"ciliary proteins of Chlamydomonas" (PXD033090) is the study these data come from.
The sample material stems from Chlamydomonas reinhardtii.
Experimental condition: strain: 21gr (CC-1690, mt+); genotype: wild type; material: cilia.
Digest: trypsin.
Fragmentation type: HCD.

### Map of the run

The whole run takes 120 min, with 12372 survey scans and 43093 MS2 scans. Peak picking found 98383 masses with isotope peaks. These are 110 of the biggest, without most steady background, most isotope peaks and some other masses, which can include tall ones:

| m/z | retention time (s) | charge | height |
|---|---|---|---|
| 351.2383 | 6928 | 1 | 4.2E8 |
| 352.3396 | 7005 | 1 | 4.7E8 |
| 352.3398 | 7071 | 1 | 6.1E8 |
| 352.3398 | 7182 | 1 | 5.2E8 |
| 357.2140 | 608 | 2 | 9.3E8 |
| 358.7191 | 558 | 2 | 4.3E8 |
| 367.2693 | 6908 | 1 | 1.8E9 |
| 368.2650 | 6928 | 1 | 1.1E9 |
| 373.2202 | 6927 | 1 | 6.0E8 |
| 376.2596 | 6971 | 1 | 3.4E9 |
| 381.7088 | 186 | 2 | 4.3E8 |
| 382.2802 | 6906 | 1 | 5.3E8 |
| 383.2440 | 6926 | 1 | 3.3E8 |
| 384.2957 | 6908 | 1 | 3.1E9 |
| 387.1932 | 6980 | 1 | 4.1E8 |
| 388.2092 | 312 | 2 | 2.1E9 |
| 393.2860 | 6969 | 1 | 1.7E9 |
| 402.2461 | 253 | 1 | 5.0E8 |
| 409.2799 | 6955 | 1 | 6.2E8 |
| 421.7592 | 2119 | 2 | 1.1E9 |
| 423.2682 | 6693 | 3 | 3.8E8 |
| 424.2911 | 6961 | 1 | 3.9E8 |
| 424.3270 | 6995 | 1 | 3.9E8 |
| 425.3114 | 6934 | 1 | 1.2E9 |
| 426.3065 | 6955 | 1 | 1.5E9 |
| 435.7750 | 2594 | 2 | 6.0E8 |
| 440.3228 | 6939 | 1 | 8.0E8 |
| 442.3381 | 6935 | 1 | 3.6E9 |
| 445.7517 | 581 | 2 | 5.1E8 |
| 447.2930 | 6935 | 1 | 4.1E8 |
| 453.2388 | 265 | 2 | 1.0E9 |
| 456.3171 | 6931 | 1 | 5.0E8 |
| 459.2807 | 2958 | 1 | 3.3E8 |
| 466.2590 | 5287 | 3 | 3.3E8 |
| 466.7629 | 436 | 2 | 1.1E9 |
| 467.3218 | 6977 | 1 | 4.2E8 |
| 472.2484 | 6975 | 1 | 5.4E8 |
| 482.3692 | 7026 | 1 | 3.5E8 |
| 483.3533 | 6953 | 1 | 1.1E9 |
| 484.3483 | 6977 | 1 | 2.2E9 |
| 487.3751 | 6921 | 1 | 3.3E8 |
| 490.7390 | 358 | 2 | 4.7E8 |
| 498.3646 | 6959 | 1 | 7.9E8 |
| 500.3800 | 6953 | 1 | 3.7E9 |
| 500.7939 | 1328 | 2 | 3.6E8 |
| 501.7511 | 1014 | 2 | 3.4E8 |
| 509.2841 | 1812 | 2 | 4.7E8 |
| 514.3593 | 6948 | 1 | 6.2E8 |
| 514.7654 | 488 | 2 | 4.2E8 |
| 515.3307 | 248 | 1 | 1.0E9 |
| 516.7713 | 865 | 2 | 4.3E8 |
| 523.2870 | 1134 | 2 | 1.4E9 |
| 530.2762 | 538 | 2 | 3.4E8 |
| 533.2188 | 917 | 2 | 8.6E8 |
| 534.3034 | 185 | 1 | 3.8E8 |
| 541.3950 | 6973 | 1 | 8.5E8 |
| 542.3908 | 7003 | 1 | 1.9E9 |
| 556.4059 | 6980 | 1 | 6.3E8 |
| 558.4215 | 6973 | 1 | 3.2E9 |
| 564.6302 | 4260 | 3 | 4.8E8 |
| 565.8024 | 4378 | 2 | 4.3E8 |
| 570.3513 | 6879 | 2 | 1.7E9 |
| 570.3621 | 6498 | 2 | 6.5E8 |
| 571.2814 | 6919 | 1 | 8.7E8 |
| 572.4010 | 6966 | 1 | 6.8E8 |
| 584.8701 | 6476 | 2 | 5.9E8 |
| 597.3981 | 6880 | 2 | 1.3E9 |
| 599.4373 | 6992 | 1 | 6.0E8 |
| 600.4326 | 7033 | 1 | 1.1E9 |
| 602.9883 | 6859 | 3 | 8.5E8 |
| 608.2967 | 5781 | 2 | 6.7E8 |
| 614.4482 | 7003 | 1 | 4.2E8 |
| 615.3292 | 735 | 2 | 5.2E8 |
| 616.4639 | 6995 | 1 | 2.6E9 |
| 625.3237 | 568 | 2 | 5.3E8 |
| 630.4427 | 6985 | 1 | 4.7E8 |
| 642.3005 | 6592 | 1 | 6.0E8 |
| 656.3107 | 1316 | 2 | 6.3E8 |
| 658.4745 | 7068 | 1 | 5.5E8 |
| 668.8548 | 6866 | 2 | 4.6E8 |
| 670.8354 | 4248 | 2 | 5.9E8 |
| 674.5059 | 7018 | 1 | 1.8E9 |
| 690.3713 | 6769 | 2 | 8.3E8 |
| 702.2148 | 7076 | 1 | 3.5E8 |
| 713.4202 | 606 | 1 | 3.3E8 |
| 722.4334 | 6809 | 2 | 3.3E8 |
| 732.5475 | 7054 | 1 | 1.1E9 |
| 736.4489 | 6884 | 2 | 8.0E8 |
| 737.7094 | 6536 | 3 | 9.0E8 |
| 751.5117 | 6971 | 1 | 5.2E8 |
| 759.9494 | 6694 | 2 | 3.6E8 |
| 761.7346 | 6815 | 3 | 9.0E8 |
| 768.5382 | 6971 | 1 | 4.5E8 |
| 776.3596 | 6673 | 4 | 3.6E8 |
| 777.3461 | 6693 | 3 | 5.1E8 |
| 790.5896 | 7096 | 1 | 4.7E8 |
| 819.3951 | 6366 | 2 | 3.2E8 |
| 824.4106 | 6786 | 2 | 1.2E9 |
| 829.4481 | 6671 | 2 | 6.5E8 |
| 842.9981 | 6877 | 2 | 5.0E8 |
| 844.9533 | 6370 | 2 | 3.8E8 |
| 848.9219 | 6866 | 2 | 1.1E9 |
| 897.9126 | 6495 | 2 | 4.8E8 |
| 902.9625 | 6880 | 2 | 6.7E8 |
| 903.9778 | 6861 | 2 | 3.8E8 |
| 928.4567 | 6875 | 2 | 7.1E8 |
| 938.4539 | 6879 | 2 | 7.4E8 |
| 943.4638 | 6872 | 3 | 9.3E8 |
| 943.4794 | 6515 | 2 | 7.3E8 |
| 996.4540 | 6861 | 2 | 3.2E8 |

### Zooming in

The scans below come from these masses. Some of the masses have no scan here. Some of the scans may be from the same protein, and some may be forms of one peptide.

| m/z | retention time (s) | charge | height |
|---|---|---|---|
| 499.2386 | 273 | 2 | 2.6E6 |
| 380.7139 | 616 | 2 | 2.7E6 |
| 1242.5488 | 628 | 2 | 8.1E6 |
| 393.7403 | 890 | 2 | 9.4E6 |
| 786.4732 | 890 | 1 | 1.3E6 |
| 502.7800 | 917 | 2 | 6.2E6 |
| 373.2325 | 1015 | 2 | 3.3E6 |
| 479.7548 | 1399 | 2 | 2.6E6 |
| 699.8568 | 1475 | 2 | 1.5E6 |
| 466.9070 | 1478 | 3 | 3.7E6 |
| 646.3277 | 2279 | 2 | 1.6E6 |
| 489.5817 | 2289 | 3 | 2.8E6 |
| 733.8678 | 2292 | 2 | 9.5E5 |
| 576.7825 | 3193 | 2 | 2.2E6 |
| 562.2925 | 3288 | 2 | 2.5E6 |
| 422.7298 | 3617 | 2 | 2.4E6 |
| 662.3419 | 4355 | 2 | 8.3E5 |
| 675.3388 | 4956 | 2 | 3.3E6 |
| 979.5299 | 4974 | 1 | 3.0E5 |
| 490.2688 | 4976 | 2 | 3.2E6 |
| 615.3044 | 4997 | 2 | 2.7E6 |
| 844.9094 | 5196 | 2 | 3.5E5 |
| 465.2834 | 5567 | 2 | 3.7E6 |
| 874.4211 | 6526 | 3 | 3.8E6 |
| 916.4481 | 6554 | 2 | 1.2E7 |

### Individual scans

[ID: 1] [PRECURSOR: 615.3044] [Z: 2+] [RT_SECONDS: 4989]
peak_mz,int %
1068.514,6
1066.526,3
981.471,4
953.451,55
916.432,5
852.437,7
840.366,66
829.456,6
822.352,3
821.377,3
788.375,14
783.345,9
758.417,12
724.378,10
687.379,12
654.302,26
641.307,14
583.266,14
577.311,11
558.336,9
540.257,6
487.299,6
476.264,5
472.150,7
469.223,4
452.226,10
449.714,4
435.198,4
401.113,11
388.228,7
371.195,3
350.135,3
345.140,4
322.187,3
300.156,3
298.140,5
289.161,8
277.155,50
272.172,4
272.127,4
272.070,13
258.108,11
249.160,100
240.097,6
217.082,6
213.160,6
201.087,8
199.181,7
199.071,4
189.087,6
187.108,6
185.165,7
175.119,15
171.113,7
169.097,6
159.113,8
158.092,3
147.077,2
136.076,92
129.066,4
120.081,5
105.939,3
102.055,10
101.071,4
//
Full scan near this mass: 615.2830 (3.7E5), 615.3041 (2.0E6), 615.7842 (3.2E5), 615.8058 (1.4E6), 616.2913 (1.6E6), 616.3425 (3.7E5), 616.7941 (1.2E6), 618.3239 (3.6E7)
Proposed sequence: YLIGEAMYGGR
Chance of being right: 99%
Peaks accounted for: 102.055 = immonium E, 136.076 = immonium Y, 158.092 = y1-NH3, 171.113 = IG internal, 175.119 = y1, 201.087 = EA internal, 240.097 = GEA-H2O internal, 249.160 = a2, 258.108 = GEA internal, 277.155 = b2, 289.161 = y3, 300.156 = IGE internal, 371.195 = IGEA internal, 435.198 = y4-NH3, 452.226 = y4, 583.266 = y5, 654.302 = y6, 783.345 = y7, 822.352 = y8-H2O, 840.366 = y8, 953.451 = y9, 1066.526 = y10

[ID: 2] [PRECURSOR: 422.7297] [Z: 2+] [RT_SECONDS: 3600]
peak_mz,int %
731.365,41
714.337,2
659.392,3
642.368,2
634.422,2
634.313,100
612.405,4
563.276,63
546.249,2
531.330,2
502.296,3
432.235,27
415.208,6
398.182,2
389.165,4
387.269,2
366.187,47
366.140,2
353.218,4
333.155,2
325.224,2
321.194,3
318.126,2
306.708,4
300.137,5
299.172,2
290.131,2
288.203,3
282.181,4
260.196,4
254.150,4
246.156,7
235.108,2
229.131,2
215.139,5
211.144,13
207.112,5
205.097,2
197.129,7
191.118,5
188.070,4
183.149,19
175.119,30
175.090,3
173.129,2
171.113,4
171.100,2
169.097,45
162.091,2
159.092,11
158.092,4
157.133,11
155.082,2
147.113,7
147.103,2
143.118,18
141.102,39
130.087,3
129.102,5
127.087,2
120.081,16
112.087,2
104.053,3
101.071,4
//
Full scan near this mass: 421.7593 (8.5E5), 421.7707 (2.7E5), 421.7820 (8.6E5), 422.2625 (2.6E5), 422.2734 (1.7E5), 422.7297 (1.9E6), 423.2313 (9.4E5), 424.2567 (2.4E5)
Proposed sequence: LPAMWAR
Chance of being right: 99%
Peaks accounted for: 104.053 = immonium M, 112.087 = immonium R-NH3, 141.102 = PA-CO internal, 158.092 = y1-NH3, 159.092 = immonium W, 169.097 = PA internal, 175.119 = y1, 183.149 = a2, 211.144 = b2, 229.131 = y2-NH3, 246.156 = y2, 282.181 = b3, 290.131 = MW-CO internal, 300.137 = PAM internal, 318.126 = MW internal, 366.187 = y6(2+), 389.165 = AMW internal, 415.208 = y3-NH3, 432.235 = y3, 546.249 = y4-NH3, 563.276 = y4, 634.313 = y5, 714.337 = y6-NH3, 731.365 = y6

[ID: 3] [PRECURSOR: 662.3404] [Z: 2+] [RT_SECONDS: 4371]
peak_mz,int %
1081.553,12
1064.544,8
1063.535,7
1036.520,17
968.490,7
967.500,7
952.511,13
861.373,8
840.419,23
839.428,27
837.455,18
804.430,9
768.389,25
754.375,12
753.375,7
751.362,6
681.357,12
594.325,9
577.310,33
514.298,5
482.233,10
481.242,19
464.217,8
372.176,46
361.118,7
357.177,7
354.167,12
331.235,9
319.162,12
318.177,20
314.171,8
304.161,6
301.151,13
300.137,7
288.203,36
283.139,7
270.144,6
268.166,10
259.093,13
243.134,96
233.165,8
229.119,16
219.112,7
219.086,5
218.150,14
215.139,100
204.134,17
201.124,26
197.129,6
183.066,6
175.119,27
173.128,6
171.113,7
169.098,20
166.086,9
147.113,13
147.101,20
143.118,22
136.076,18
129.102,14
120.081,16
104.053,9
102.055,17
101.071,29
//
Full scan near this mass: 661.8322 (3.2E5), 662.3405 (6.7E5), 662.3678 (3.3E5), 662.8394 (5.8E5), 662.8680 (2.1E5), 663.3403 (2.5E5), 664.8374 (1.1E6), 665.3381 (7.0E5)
Proposed sequence: LEELASSLYNGK
Chance of being right: 90%
Peaks accounted for: 102.055 = immonium E, 129.102 = y1-H2O, 136.076 = immonium Y, 147.113 = y1, 173.128 = SL-CO internal, 201.124 = SL internal, 204.134 = y2, 215.139 = a2, 243.134 = b2, 259.093 = EE internal, 301.151 = y3-NH3, 314.171 = ELA internal, 318.177 = y3, 354.167 = b3-H2O, 372.176 = b3, 464.217 = y4-NH3, 481.242 = y4, 594.325 = y5, 681.357 = y6, 751.362 = y7-NH3, 768.389 = y7, 839.428 = y8, 952.511 = y9, 1063.535 = y10-H2O, 1064.544 = y10-H2O+i, 1081.553 = y10

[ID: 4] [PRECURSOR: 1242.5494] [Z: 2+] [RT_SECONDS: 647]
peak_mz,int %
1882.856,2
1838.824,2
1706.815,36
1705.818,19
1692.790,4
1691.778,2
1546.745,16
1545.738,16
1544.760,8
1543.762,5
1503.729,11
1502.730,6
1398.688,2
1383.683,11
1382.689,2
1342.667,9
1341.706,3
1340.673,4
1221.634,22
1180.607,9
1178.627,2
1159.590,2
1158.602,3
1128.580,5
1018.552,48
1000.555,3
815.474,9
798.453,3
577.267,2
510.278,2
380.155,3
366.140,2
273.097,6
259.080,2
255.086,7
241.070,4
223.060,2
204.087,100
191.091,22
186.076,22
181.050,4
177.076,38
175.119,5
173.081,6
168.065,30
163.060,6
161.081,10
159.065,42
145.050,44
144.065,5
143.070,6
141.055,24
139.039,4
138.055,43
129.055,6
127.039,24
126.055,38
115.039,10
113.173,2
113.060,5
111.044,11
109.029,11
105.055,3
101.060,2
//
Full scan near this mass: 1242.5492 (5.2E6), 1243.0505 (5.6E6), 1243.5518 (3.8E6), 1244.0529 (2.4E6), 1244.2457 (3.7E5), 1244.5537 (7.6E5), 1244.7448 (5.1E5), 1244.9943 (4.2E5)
Proposed sequence: unassigned

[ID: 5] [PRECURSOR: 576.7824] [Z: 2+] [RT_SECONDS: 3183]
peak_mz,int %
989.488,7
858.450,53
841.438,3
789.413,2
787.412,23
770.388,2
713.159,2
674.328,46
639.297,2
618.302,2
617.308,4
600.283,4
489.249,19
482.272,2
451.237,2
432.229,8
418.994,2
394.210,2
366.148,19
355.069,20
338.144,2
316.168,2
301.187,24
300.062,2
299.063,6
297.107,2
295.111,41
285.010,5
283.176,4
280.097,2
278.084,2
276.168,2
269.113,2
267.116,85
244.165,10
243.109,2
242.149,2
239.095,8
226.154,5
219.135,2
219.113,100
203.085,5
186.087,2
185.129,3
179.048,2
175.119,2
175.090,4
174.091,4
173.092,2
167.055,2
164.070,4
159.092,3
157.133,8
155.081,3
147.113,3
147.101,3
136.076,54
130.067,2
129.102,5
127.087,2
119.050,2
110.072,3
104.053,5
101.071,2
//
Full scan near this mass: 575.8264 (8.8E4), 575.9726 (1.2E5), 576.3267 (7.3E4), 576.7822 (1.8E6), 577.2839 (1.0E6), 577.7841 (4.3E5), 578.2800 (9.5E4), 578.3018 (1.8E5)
Proposed sequence: YMALGQGMGPK
Chance of being right: 99%
Peaks accounted for: 101.071 = immonium Q, 104.053 = immonium M, 127.087 = GP-CO internal, 129.102 = y1-H2O, 136.076 = immonium Y, 147.113 = y1, 155.081 = GP internal, 157.133 = AL-CO internal, 175.090 = MA-CO internal, 185.129 = AL internal, 186.087 = GQ internal, 203.085 = MA internal, 226.154 = y2-H2O, 242.149 = ALG internal, 243.109 = GQG internal, 244.165 = y2, 267.116 = a2, 283.176 = y3-H2O, 295.111 = b2, 301.187 = y3, 316.168 = MAL internal, 366.148 = b3, 394.210 = y8(2+), 432.229 = y4, 489.249 = y5, 600.283 = y6-NH3, 617.308 = y6, 674.328 = y7, 770.388 = y8-NH3, 787.412 = y8, 858.450 = y9, 989.488 = y10

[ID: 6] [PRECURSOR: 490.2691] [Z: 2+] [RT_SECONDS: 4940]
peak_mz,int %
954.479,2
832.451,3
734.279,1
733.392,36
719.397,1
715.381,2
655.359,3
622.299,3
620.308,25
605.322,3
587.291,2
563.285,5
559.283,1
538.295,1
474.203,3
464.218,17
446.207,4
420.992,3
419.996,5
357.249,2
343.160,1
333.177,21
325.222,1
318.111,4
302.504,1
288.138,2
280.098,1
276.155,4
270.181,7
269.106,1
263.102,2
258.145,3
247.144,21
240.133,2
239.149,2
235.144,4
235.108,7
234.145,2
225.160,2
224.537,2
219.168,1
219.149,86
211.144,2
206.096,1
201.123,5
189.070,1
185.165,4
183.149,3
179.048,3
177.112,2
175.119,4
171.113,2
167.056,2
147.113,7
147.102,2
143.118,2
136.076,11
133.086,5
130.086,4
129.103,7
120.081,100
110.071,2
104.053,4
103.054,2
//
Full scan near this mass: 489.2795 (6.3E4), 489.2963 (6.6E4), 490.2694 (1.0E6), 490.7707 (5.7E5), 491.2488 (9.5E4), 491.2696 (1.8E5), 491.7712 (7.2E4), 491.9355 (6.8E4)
Proposed sequence: FVIGVMGEK
Chance of being right: 99%
Peaks accounted for: 104.053 = immonium M, 120.081 = immonium F, 129.103 = y1-H2O, 130.086 = y1-NH3, 143.118 = IG-CO internal, 147.113 = y1, 171.113 = IG internal, 189.070 = MG internal, 219.149 = a2, 247.144 = b2, 258.145 = y2-H2O, 270.181 = VIG internal, 276.155 = y2, 288.138 = GVM internal, 318.111 = MGE internal, 333.177 = y3, 446.207 = y4-H2O, 464.218 = y4, 563.285 = y5, 620.308 = y6, 715.381 = y7-H2O, 733.392 = y7

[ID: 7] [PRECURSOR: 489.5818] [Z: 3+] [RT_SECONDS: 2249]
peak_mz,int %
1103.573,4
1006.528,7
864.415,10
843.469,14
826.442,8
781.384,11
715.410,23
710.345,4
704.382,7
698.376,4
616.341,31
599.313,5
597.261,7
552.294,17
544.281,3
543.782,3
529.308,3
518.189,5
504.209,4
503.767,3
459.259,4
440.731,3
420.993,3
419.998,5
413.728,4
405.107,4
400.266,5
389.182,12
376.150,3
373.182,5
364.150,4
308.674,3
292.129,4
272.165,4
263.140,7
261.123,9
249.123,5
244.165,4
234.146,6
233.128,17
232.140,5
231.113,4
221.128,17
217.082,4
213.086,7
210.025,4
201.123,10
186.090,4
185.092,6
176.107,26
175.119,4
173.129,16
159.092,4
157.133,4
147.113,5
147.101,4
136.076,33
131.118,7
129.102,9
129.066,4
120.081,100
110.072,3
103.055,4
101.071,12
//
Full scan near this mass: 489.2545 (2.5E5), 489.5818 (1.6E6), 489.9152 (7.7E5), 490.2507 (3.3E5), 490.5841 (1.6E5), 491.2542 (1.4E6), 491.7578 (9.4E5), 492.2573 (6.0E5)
Proposed sequence: FTDPYQVSERPK
Chance of being right: 99%
Peaks accounted for: 101.071 = immonium Q, 120.081 = immonium F, 129.102 = y1-H2O, 136.076 = immonium Y, 147.113 = y1, 185.092 = DP-CO internal, 213.086 = DP internal, 217.082 = TD internal, 221.128 = a2, 231.113 = b2-H2O, 233.128 = PY-CO internal, 244.165 = y2, 249.123 = b2, 261.123 = PY internal, 292.129 = YQ internal, 308.674 = y5(2+), 364.150 = b3, 373.182 = SER internal, 376.150 = DPY internal, 389.182 = PYQ internal, 400.266 = y3, 413.728 = y7-NH3(2+), 503.767 = y8(2+), 504.209 = DPYQ internal, 529.308 = y4, 543.782 = y9-NH3(2+), 544.281 = y9-NH3(2+)+i, 552.294 = y9(2+), 599.313 = y5-NH3, 616.341 = y5, 698.376 = y6-NH3, 715.410 = y6, 826.442 = y7-NH3, 843.469 = y7, 1006.528 = y8

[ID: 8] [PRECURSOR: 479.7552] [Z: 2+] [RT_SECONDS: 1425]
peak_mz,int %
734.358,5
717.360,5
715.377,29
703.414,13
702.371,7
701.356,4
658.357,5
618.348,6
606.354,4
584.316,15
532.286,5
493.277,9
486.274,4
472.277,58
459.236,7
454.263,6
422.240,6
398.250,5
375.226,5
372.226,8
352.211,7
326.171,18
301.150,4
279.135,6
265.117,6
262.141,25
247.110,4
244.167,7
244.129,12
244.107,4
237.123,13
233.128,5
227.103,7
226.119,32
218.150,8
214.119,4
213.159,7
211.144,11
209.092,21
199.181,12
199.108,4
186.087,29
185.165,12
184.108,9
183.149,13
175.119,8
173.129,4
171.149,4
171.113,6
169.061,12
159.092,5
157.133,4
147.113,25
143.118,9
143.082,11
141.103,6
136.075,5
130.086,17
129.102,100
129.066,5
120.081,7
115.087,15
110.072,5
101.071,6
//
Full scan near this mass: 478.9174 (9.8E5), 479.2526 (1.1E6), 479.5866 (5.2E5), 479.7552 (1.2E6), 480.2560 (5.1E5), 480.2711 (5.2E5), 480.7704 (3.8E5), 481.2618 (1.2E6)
Proposed sequence: DKGWPLDK
Chance of being right: 99%
Peaks accounted for: 129.102 = y1-H2O, 130.086 = y1-NH3, 147.113 = y1, 159.092 = immonium W, 226.119 = b2-H2O, 227.103 = b2-NH3, 244.129 = b2, 262.141 = y2, 301.150 = b3, 326.171 = PLD internal, 375.226 = y3, 422.240 = y7(2+), 454.263 = y4-H2O, 472.277 = y4, 658.357 = y5, 715.377 = y6

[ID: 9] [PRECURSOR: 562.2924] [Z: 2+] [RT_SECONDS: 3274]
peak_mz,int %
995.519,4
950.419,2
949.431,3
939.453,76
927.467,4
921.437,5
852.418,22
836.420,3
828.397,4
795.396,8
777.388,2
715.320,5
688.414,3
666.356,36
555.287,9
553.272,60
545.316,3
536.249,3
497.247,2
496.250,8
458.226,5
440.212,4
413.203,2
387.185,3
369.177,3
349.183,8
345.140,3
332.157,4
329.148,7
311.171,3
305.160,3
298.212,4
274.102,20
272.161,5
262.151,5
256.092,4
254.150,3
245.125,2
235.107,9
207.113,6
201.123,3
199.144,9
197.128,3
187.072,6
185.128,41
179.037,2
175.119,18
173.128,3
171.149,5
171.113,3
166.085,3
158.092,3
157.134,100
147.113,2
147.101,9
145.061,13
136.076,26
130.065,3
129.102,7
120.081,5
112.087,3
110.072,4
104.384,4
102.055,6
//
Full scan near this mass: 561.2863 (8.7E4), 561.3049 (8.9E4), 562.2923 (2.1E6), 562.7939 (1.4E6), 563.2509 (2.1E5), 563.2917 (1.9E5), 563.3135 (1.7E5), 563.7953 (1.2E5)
Proposed sequence: ALSGEIGFSSR
Chance of being right: 99%
Peaks accounted for: 102.055 = immonium E, 112.087 = immonium R-NH3, 120.081 = immonium F, 145.061 = SG internal, 157.134 = a2, 158.092 = y1-NH3, 171.113 = IG internal, 173.128 = LS-CO internal, 175.119 = y1, 185.128 = b2, 187.072 = GE internal, 201.123 = LS internal, 207.113 = FS-CO internal, 235.107 = FS internal, 245.125 = y2-NH3, 254.150 = b3-H2O, 256.092 = SGE-H2O internal, 262.151 = y2, 272.161 = b3, 274.102 = SGE internal, 311.171 = b4-H2O, 332.157 = y3-NH3, 349.183 = y3, 387.185 = LSGE internal, 440.212 = b5-H2O, 458.226 = b5, 496.250 = y4, 536.249 = y5-NH3, 553.272 = y5, 666.356 = y6, 777.388 = y7-H2O, 795.396 = y7, 852.418 = y8, 921.437 = y9-H2O, 939.453 = y9

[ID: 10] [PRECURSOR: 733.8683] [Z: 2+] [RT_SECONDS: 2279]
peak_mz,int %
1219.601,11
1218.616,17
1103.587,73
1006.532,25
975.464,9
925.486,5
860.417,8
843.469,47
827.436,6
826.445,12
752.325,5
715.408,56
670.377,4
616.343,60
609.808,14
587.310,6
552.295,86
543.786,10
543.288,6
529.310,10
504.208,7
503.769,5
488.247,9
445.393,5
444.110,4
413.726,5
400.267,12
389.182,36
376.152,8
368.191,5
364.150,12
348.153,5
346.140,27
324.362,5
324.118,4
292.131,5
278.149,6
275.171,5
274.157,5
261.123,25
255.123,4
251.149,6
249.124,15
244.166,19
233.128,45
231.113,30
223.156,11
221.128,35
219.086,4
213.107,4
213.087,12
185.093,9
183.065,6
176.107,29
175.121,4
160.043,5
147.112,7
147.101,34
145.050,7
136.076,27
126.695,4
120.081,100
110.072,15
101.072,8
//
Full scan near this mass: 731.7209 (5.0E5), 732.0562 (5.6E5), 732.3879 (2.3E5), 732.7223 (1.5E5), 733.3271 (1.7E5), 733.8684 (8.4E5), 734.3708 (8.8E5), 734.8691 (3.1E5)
Same neutral mass as scan 7, in a different charge state. Shared peaks include that scan's y3, y4, y5, y6, y7, y8, y8(2+) and y9(2+).
Proposed sequence: FTDPYQVSERPK
Chance of being right: 99%
Peaks accounted for: 101.072 = immonium Q, 120.081 = immonium F, 136.076 = immonium Y, 147.112 = y1, 185.093 = DP-CO internal, 213.087 = DP internal, 221.128 = a2, 231.113 = b2-H2O, 233.128 = PY-CO internal, 244.166 = y2, 249.124 = b2, 261.123 = PY internal, 292.131 = YQ internal, 346.140 = b3-H2O, 364.150 = b3, 376.152 = DPY internal, 389.182 = PYQ internal, 400.267 = y3, 413.726 = y7-NH3(2+), 488.247 = PYQV internal, 503.769 = y8(2+), 504.208 = DPYQ internal, 529.310 = y4, 543.288 = y9-H2O(2+), 543.786 = y9-NH3(2+), 552.295 = y9(2+), 609.808 = y10(2+), 616.343 = y5, 715.408 = y6, 752.325 = b6, 826.445 = y7-NH3, 843.469 = y7, 1006.532 = y8, 1103.587 = y9, 1218.616 = y10

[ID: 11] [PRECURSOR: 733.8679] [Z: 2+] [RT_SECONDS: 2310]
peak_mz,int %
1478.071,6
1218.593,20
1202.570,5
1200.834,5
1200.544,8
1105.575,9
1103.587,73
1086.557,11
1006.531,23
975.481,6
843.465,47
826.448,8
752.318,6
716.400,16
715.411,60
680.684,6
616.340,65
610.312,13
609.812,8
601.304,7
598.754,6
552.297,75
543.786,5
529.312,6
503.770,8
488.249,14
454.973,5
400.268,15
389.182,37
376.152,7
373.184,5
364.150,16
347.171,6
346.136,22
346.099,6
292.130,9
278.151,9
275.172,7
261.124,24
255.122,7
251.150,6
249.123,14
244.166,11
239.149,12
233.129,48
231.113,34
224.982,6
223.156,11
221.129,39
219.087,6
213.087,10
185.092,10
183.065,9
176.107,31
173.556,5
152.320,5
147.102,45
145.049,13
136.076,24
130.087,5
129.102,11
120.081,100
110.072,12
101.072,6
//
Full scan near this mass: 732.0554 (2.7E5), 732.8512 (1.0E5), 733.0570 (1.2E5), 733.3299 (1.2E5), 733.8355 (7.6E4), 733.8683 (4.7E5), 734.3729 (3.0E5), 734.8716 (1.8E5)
Same precursor as scan 10. Shared peaks include that scan's y5, y6, y7, y8, y8(2+), y9, y9(2+) and y10(2+).
Proposed sequence: FTDPYQVSERPK
Chance of being right: 99%
Peaks accounted for: 101.072 = immonium Q, 120.081 = immonium F, 129.102 = y1-H2O, 130.087 = y1-NH3, 136.076 = immonium Y, 185.092 = DP-CO internal, 213.087 = DP internal, 221.129 = a2, 231.113 = b2-H2O, 233.129 = PY-CO internal, 244.166 = y2, 249.123 = b2, 261.124 = PY internal, 292.130 = YQ internal, 346.136 = b3-H2O, 364.150 = b3, 373.184 = SER internal, 376.152 = DPY internal, 389.182 = PYQ internal, 400.268 = y3, 488.249 = PYQV internal, 503.770 = y8(2+), 529.312 = y4, 543.786 = y9-NH3(2+), 552.297 = y9(2+), 601.304 = y10-NH3(2+), 609.812 = y10(2+), 610.312 = y10(2+)+i, 616.340 = y5, 715.411 = y6, 752.318 = b6, 826.448 = y7-NH3, 843.465 = y7, 1006.531 = y8, 1086.557 = y9-NH3, 1103.587 = y9

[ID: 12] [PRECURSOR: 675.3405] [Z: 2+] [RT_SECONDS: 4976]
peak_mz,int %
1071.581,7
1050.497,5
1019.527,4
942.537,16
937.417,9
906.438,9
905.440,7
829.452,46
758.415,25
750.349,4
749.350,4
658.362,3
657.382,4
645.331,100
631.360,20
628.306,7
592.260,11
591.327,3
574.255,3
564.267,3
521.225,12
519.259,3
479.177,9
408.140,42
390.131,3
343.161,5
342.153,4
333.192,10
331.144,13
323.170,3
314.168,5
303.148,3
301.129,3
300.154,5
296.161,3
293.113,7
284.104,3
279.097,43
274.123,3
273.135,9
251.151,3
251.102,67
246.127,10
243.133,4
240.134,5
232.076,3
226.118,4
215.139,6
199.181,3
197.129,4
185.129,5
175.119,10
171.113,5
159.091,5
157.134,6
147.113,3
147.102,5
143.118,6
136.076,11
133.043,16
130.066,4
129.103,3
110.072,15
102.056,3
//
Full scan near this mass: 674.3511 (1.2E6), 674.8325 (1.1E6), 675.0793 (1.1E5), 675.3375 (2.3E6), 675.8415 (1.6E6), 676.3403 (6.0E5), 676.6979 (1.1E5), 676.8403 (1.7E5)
Proposed sequence: DYEIAIPQTGSR
Chance of being right: 99%
Peaks accounted for: 102.056 = immonium E, 136.076 = immonium Y, 157.134 = IA-CO internal, 175.119 = y1, 185.129 = IA internal, 215.139 = EI-CO internal, 226.118 = PQ internal, 243.133 = EI internal, 251.102 = a2, 279.097 = b2, 293.113 = YE internal, 296.161 = EIA-H2O internal, 314.168 = EIA internal, 323.170 = y6(2+), 390.131 = b3-H2O, 408.140 = b3, 521.225 = b4, 564.267 = a5, 574.255 = b5-H2O, 592.260 = b5, 628.306 = y6-NH3, 645.331 = y6, 758.415 = y7, 829.452 = y8, 942.537 = y9, 1071.581 = y10

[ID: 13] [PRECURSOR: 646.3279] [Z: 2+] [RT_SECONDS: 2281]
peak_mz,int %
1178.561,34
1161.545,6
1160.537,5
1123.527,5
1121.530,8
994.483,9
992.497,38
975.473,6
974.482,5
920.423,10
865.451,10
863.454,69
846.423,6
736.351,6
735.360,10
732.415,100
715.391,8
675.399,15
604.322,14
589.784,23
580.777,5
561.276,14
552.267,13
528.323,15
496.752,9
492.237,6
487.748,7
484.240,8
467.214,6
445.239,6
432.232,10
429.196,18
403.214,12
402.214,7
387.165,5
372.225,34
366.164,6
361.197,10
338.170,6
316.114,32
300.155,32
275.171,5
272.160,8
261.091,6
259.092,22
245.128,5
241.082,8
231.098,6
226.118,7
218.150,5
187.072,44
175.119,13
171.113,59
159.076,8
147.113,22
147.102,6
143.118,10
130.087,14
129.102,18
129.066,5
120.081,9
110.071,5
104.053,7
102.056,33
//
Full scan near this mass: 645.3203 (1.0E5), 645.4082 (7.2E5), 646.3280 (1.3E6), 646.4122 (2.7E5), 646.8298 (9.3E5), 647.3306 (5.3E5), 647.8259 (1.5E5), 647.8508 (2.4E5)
Proposed sequence: LGEEMGFRPGAK
Chance of being right: 99%
Peaks accounted for: 102.056 = immonium E, 104.053 = immonium M, 120.081 = immonium F, 129.066 = GA internal, 129.102 = y1-H2O, 130.087 = y1-NH3, 143.118 = a2, 147.113 = y1, 159.076 = GE-CO internal, 171.113 = b2, 187.072 = GE internal, 218.150 = y2, 226.118 = PGA internal, 231.098 = EE-CO internal, 241.082 = EE-H2O internal, 259.092 = EE internal, 261.091 = EM internal, 272.160 = a3, 275.171 = y3, 300.155 = b3, 316.114 = GEE internal, 361.197 = GFR internal, 372.225 = y4, 429.196 = b4, 432.232 = y8(2+), 487.748 = y9-H2O(2+), 492.237 = MGFR internal, 496.752 = y9(2+), 528.323 = y5, 552.267 = y10-H2O(2+), 561.276 = y10(2+), 580.777 = y11-H2O(2+), 589.784 = y11(2+), 675.399 = y6, 715.391 = y7-NH3, 732.415 = y7, 846.423 = y8-NH3, 863.454 = y8, 920.423 = b8, 974.482 = y9-H2O, 975.473 = y9-NH3, 992.497 = y9, 1121.530 = y10, 1161.545 = y11-NH3, 1178.561 = y11

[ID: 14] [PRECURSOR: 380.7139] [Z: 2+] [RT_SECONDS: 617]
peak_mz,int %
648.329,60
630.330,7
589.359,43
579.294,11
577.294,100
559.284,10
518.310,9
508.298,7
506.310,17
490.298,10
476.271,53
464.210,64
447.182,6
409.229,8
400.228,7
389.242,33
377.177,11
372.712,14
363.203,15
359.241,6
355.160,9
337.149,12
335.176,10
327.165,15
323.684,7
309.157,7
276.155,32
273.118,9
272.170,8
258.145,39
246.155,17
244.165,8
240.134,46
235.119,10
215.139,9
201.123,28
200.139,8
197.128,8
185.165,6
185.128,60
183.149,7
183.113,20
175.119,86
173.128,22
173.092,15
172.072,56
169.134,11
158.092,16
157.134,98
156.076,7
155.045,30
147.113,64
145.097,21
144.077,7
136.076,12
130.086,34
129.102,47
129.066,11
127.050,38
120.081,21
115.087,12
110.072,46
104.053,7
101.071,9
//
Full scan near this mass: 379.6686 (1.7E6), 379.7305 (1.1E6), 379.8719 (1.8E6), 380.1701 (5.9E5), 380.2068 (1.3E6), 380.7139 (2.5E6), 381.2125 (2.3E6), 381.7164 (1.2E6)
Proposed sequence: GNLSLEK
Chance of being right: 98%
Peaks accounted for: 129.102 = y1-H2O, 130.086 = y1-NH3, 144.077 = a2, 147.113 = y1, 155.045 = b2-NH3, 172.072 = b2, 258.145 = y2-H2O, 276.155 = y2, 355.160 = b4-NH3, 389.242 = y3, 476.271 = y4, 589.359 = y5

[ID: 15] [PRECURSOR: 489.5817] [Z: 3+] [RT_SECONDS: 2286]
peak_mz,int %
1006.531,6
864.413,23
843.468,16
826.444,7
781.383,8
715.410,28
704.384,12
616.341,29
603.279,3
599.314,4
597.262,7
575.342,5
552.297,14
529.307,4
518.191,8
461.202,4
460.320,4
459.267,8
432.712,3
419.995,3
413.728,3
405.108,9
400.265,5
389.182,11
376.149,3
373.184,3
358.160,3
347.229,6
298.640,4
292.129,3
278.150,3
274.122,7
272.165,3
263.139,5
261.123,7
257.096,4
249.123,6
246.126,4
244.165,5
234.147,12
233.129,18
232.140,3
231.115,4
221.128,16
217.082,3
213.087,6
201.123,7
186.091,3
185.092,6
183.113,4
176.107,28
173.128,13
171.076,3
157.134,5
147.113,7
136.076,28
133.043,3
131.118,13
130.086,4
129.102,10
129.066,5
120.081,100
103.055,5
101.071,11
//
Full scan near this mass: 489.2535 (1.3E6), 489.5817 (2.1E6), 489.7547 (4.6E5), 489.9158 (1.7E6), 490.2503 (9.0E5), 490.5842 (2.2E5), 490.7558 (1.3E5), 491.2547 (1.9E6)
The same precursor as scan 7. Shared peaks include scan 7's y2, y3, y4, y5, y6, y7, y8 and y9(2+).
Proposed sequence: FTDPYQVSERPK
Chance of being right: 99%
Peaks accounted for: 101.071 = immonium Q, 120.081 = immonium F, 129.102 = y1-H2O, 130.086 = y1-NH3, 136.076 = immonium Y, 147.113 = y1, 185.092 = DP-CO internal, 213.087 = DP internal, 217.082 = TD internal, 221.128 = a2, 231.115 = b2-H2O, 233.129 = PY-CO internal, 244.165 = y2, 249.123 = b2, 261.123 = PY internal, 292.129 = YQ internal, 373.184 = SER internal, 376.149 = DPY internal, 389.182 = PYQ internal, 400.265 = y3, 413.728 = y7-NH3(2+), 461.202 = b4, 529.307 = y4, 552.297 = y9(2+), 599.314 = y5-NH3, 603.279 = b10-H2O(2+), 616.341 = y5, 715.410 = y6, 826.444 = y7-NH3, 843.468 = y7, 1006.531 = y8

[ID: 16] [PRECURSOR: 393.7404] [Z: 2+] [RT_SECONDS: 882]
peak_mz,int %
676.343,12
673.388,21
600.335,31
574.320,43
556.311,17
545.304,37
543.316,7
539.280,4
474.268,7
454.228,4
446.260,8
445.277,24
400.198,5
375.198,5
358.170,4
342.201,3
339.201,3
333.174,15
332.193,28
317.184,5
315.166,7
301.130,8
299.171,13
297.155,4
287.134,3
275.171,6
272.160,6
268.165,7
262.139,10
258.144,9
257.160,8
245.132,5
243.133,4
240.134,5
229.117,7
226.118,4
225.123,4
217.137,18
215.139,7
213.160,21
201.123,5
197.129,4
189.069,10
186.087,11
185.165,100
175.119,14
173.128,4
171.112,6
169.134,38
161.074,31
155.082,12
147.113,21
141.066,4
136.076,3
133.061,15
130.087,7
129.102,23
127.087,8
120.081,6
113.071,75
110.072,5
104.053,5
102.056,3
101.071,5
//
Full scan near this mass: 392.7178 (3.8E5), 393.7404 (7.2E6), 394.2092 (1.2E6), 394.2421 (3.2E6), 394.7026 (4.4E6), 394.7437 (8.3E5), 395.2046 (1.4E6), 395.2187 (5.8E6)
Proposed sequence: LVELGQK
Chance of being right: 99%
Peaks accounted for: 101.071 = immonium Q, 102.056 = immonium E, 129.102 = y1-H2O, 130.087 = y1-NH3, 147.113 = y1, 185.165 = a2, 213.160 = b2, 257.160 = y2-H2O, 258.144 = y2-NH3, 275.171 = y2, 299.171 = LGQ internal, 315.166 = y3-NH3, 332.193 = y3, 342.201 = b3, 445.277 = y4, 556.311 = y5-H2O, 574.320 = y5, 673.388 = y6

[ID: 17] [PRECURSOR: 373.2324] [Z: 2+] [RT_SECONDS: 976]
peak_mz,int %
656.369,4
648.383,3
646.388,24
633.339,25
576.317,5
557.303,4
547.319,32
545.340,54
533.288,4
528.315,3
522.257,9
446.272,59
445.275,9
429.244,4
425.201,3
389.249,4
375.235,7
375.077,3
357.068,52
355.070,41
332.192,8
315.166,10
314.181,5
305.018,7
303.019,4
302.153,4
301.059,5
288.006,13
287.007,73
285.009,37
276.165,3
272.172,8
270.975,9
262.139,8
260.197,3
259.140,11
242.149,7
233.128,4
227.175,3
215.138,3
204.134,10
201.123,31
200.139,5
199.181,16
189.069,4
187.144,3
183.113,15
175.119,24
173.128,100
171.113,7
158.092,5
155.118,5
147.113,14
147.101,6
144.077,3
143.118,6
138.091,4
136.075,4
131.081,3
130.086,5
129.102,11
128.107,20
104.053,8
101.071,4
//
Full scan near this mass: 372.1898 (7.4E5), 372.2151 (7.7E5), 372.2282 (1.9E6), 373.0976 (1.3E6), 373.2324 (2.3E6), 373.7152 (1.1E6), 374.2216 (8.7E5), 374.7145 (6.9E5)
Proposed sequence: VTVGITR
Chance of being right: 98%
Peaks accounted for: 158.092 = y1-NH3, 173.128 = a2, 175.119 = y1, 183.113 = b2-H2O, 201.123 = b2, 259.140 = y2-NH3, 276.165 = y2, 389.249 = y3, 429.244 = y4-NH3, 446.272 = y4, 528.315 = y5-NH3, 545.340 = y5, 646.388 = y6

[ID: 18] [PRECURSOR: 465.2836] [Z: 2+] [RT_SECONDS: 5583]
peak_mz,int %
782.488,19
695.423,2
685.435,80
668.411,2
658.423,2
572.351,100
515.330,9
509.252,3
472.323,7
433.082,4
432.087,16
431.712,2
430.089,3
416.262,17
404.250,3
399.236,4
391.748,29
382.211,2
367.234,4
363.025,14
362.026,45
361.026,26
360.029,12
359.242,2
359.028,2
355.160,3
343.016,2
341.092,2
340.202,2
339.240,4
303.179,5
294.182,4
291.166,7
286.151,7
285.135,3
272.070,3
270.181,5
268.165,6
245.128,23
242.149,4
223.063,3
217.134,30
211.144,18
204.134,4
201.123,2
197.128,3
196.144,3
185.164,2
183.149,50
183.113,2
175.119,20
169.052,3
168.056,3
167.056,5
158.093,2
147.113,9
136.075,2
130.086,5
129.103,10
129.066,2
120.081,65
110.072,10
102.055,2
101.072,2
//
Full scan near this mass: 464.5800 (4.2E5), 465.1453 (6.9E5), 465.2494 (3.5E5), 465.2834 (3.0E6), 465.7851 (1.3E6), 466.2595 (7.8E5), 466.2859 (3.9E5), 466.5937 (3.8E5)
Proposed sequence: FPLGVLQR
Chance of being right: 99%
Peaks accounted for: 101.072 = immonium Q, 120.081 = immonium F, 158.093 = y1-NH3, 175.119 = y1, 183.149 = PL-CO internal, 211.144 = PL internal, 217.134 = a2, 242.149 = LQ internal, 245.128 = b2, 268.165 = PLG internal, 270.181 = LGV internal, 286.151 = y2-NH3, 303.179 = y2, 340.202 = b3-H2O, 367.234 = PLGV internal, 391.748 = y7(2+), 399.236 = y3-NH3, 416.262 = y3, 515.330 = y4, 572.351 = y5, 668.411 = y6-NH3, 685.435 = y6, 782.488 = y7

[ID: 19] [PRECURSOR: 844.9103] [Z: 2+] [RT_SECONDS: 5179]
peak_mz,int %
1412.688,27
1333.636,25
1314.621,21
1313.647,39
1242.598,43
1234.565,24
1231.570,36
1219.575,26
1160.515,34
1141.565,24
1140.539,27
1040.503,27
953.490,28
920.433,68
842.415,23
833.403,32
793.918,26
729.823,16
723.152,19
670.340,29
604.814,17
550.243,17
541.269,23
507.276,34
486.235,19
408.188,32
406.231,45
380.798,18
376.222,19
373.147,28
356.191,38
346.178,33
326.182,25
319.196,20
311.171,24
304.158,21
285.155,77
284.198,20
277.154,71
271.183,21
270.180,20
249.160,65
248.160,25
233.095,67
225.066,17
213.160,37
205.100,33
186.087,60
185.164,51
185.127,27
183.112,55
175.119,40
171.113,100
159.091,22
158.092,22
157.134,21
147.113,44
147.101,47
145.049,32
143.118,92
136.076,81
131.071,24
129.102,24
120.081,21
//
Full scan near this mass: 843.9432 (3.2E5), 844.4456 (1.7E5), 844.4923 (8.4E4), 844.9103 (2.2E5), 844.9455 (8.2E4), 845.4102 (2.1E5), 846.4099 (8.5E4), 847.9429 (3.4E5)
Proposed sequence: GLNANADISYYTSATK
Chance of being right: 99%
Peaks accounted for: 129.102 = y1-H2O, 136.076 = immonium Y, 143.118 = a2, 147.113 = y1, 171.113 = b2, 248.160 = y2, 285.155 = b3, 319.196 = y3, 356.191 = b4, 406.231 = y4, 507.276 = y5, 541.269 = b6, 670.340 = y6, 833.403 = y7, 920.433 = y8, 1219.575 = y11, 1333.636 = y12

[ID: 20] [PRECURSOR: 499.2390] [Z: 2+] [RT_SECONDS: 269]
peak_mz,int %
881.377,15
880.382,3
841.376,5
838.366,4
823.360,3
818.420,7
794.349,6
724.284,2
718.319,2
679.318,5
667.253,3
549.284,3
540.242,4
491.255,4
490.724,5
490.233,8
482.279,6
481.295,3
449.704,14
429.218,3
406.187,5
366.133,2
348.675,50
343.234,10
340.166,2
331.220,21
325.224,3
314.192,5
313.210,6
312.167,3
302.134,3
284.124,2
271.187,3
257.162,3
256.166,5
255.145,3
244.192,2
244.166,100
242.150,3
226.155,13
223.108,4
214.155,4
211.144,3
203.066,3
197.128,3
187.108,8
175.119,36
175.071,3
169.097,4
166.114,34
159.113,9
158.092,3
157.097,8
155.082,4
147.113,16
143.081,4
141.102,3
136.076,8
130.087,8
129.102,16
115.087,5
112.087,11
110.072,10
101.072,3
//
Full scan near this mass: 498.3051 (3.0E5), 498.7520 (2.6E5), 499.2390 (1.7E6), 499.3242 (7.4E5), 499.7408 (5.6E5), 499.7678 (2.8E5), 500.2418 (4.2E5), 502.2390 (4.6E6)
Proposed sequence: VSDSYDRR
Chance of being right: 99%
Peaks accounted for: 112.087 = immonium R-NH3, 136.076 = immonium Y, 158.092 = y1-NH3, 159.113 = a2, 169.097 = b2-H2O, 175.119 = y1, 187.108 = b2, 284.124 = b3-H2O, 302.134 = b3, 313.210 = y2-H2O, 314.192 = y2-NH3, 331.220 = y2, 348.675 = y5(2+), 406.187 = y6(2+), 429.218 = y3-NH3, 449.704 = y7(2+), 490.233 = parent-H2O(2+), 490.724 = parent-NH3(2+), 667.253 = b6, 679.318 = y5-NH3, 794.349 = y6-NH3, 823.360 = b7, 881.377 = y7-NH3

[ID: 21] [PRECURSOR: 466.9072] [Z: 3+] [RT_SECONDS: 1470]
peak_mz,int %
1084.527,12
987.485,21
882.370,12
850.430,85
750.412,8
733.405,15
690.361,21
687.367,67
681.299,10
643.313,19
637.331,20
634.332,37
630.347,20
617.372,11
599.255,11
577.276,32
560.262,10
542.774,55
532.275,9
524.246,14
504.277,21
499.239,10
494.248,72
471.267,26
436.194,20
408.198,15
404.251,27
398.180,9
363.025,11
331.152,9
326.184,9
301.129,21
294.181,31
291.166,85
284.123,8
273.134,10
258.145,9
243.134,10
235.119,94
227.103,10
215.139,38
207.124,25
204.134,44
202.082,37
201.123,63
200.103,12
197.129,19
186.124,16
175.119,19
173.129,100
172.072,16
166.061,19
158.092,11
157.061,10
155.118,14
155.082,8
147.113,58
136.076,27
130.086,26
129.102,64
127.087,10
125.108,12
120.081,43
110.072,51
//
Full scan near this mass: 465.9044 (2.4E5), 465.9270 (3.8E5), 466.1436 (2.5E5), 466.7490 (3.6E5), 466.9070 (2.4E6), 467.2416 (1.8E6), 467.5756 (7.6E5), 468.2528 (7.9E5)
Proposed sequence: LSNPHYGPEISGK
Chance of being right: 99%
Peaks accounted for: 110.072 = immonium H, 127.087 = GP-CO internal, 129.102 = y1-H2O, 130.086 = y1-NH3, 136.076 = immonium Y, 147.113 = y1, 155.082 = GP internal, 173.129 = a2, 186.124 = y2-H2O, 201.123 = b2, 202.082 = SN internal, 204.134 = y2, 207.124 = PH-CO internal, 215.139 = EI-CO internal, 227.103 = PE internal, 235.119 = PH internal, 243.134 = EI internal, 258.145 = y5-H2O(2+), 273.134 = HY-CO internal, 284.123 = GPE internal, 291.166 = y3, 301.129 = HY internal, 398.180 = PHY internal, 404.251 = y4, 436.194 = SNPH internal, 494.248 = y9(2+), 542.774 = y10(2+), 630.347 = y6, 643.313 = y12(2+), 681.299 = PHYGPE internal, 687.367 = y7, 850.430 = y8, 987.485 = y9

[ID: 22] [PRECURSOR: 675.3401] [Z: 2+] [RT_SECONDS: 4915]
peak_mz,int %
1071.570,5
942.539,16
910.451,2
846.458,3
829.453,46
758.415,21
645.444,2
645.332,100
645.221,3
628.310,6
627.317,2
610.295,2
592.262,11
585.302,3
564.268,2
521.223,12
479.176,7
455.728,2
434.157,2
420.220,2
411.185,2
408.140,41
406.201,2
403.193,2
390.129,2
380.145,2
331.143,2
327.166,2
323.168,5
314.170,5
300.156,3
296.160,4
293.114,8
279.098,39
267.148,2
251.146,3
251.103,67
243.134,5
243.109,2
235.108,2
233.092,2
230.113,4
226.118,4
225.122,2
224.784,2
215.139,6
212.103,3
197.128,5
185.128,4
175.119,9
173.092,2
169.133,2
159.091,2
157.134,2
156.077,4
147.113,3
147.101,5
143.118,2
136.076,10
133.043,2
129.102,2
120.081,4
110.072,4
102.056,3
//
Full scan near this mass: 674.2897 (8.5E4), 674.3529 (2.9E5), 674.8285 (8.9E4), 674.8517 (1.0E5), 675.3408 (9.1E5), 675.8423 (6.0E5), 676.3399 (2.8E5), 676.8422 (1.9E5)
The same precursor as scan 12. The peaks in common include that scan's b5, y1, y6, y6(2+), y7, y8, y9 and y10.
Proposed sequence: DYEIAIPQTGSR
Chance of being right: 99%
Peaks accounted for: 102.056 = immonium E, 136.076 = immonium Y, 157.134 = IA-CO internal, 175.119 = y1, 185.128 = IA internal, 212.103 = QT-H2O internal, 215.139 = EI-CO internal, 225.122 = EI-H2O internal, 226.118 = PQ internal, 230.113 = QT internal, 243.134 = EI internal, 251.103 = a2, 279.098 = b2, 293.114 = YE internal, 296.160 = EIA-H2O internal, 314.170 = EIA internal, 323.168 = y6(2+), 327.166 = PQT internal, 380.145 = a3, 390.129 = b3-H2O, 403.193 = y4-NH3, 406.201 = YEI internal, 408.140 = b3, 420.220 = y4, 521.223 = b4, 564.268 = a5, 592.262 = b5, 627.317 = y6-H2O, 628.310 = y6-NH3, 645.332 = y6, 758.415 = y7, 829.453 = y8, 942.539 = y9, 1071.570 = y10

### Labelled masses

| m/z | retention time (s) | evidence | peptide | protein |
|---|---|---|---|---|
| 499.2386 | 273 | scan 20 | VSDSYDRR | DHC1 |
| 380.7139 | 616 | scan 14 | GNLSLEK | DHC1 |
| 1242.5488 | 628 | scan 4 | unknown | - |
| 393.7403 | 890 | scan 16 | LVELGQK | DHC1 |
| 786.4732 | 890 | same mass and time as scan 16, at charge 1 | LVELGQK | DHC1 |
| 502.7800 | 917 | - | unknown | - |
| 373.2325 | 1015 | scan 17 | VTVGITR | DHC1 |
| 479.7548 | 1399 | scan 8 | DKGWPLDK | DHC1 |
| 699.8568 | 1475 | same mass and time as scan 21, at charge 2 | LSNPHYGPEISGK | DHC1 |
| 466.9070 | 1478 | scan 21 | LSNPHYGPEISGK | DHC1 |
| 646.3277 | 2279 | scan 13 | LGEEMGFRPGAK | DHC1 |
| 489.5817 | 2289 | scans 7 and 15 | FTDPYQVSERPK | DHC1 |
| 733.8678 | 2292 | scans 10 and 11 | FTDPYQVSERPK | DHC1 |
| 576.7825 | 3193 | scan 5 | YMALGQGMGPK | DHC1 |
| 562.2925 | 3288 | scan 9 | ALSGEIGFSSR | DHC1 |
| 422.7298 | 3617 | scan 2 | LPAMWAR | DHC1 |
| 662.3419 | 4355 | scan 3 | LEELASSLYNGK | DHC1 |
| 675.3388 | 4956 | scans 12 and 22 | DYEIAIPQTGSR | DHC1 |
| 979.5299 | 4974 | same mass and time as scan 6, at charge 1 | FVIGVMGEK | DHC1 |
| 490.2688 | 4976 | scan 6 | FVIGVMGEK | DHC1 |
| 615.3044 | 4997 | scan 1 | YLIGEAMYGGR | DHC1 |
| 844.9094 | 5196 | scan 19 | GLNANADISYYTSATK | DHC1 |
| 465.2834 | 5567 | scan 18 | FPLGVLQR | DHC1 |
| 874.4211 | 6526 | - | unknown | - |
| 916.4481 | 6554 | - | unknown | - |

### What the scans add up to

- Scans 1, 2, 3, 5, 6, 7, 8, 9, 10, 11, 12, 13, 14, 15, 16, 17, 18, 19, 20, 21 and 22: 17 peptides of Dynein-1-alpha heavy chain, flagellar inner arm I1 complex (DHC1, Q9SMH3). These scans cover residues 3674-3686, 3897-3903, 3924-3930, 3994-4009, 4048-4059, 4062-4072, 4128-4135, 4236-4254, 4282-4293, 4313-4328, 4412-4441, 4498-4505 and 4515-4526 of its 4625 residues.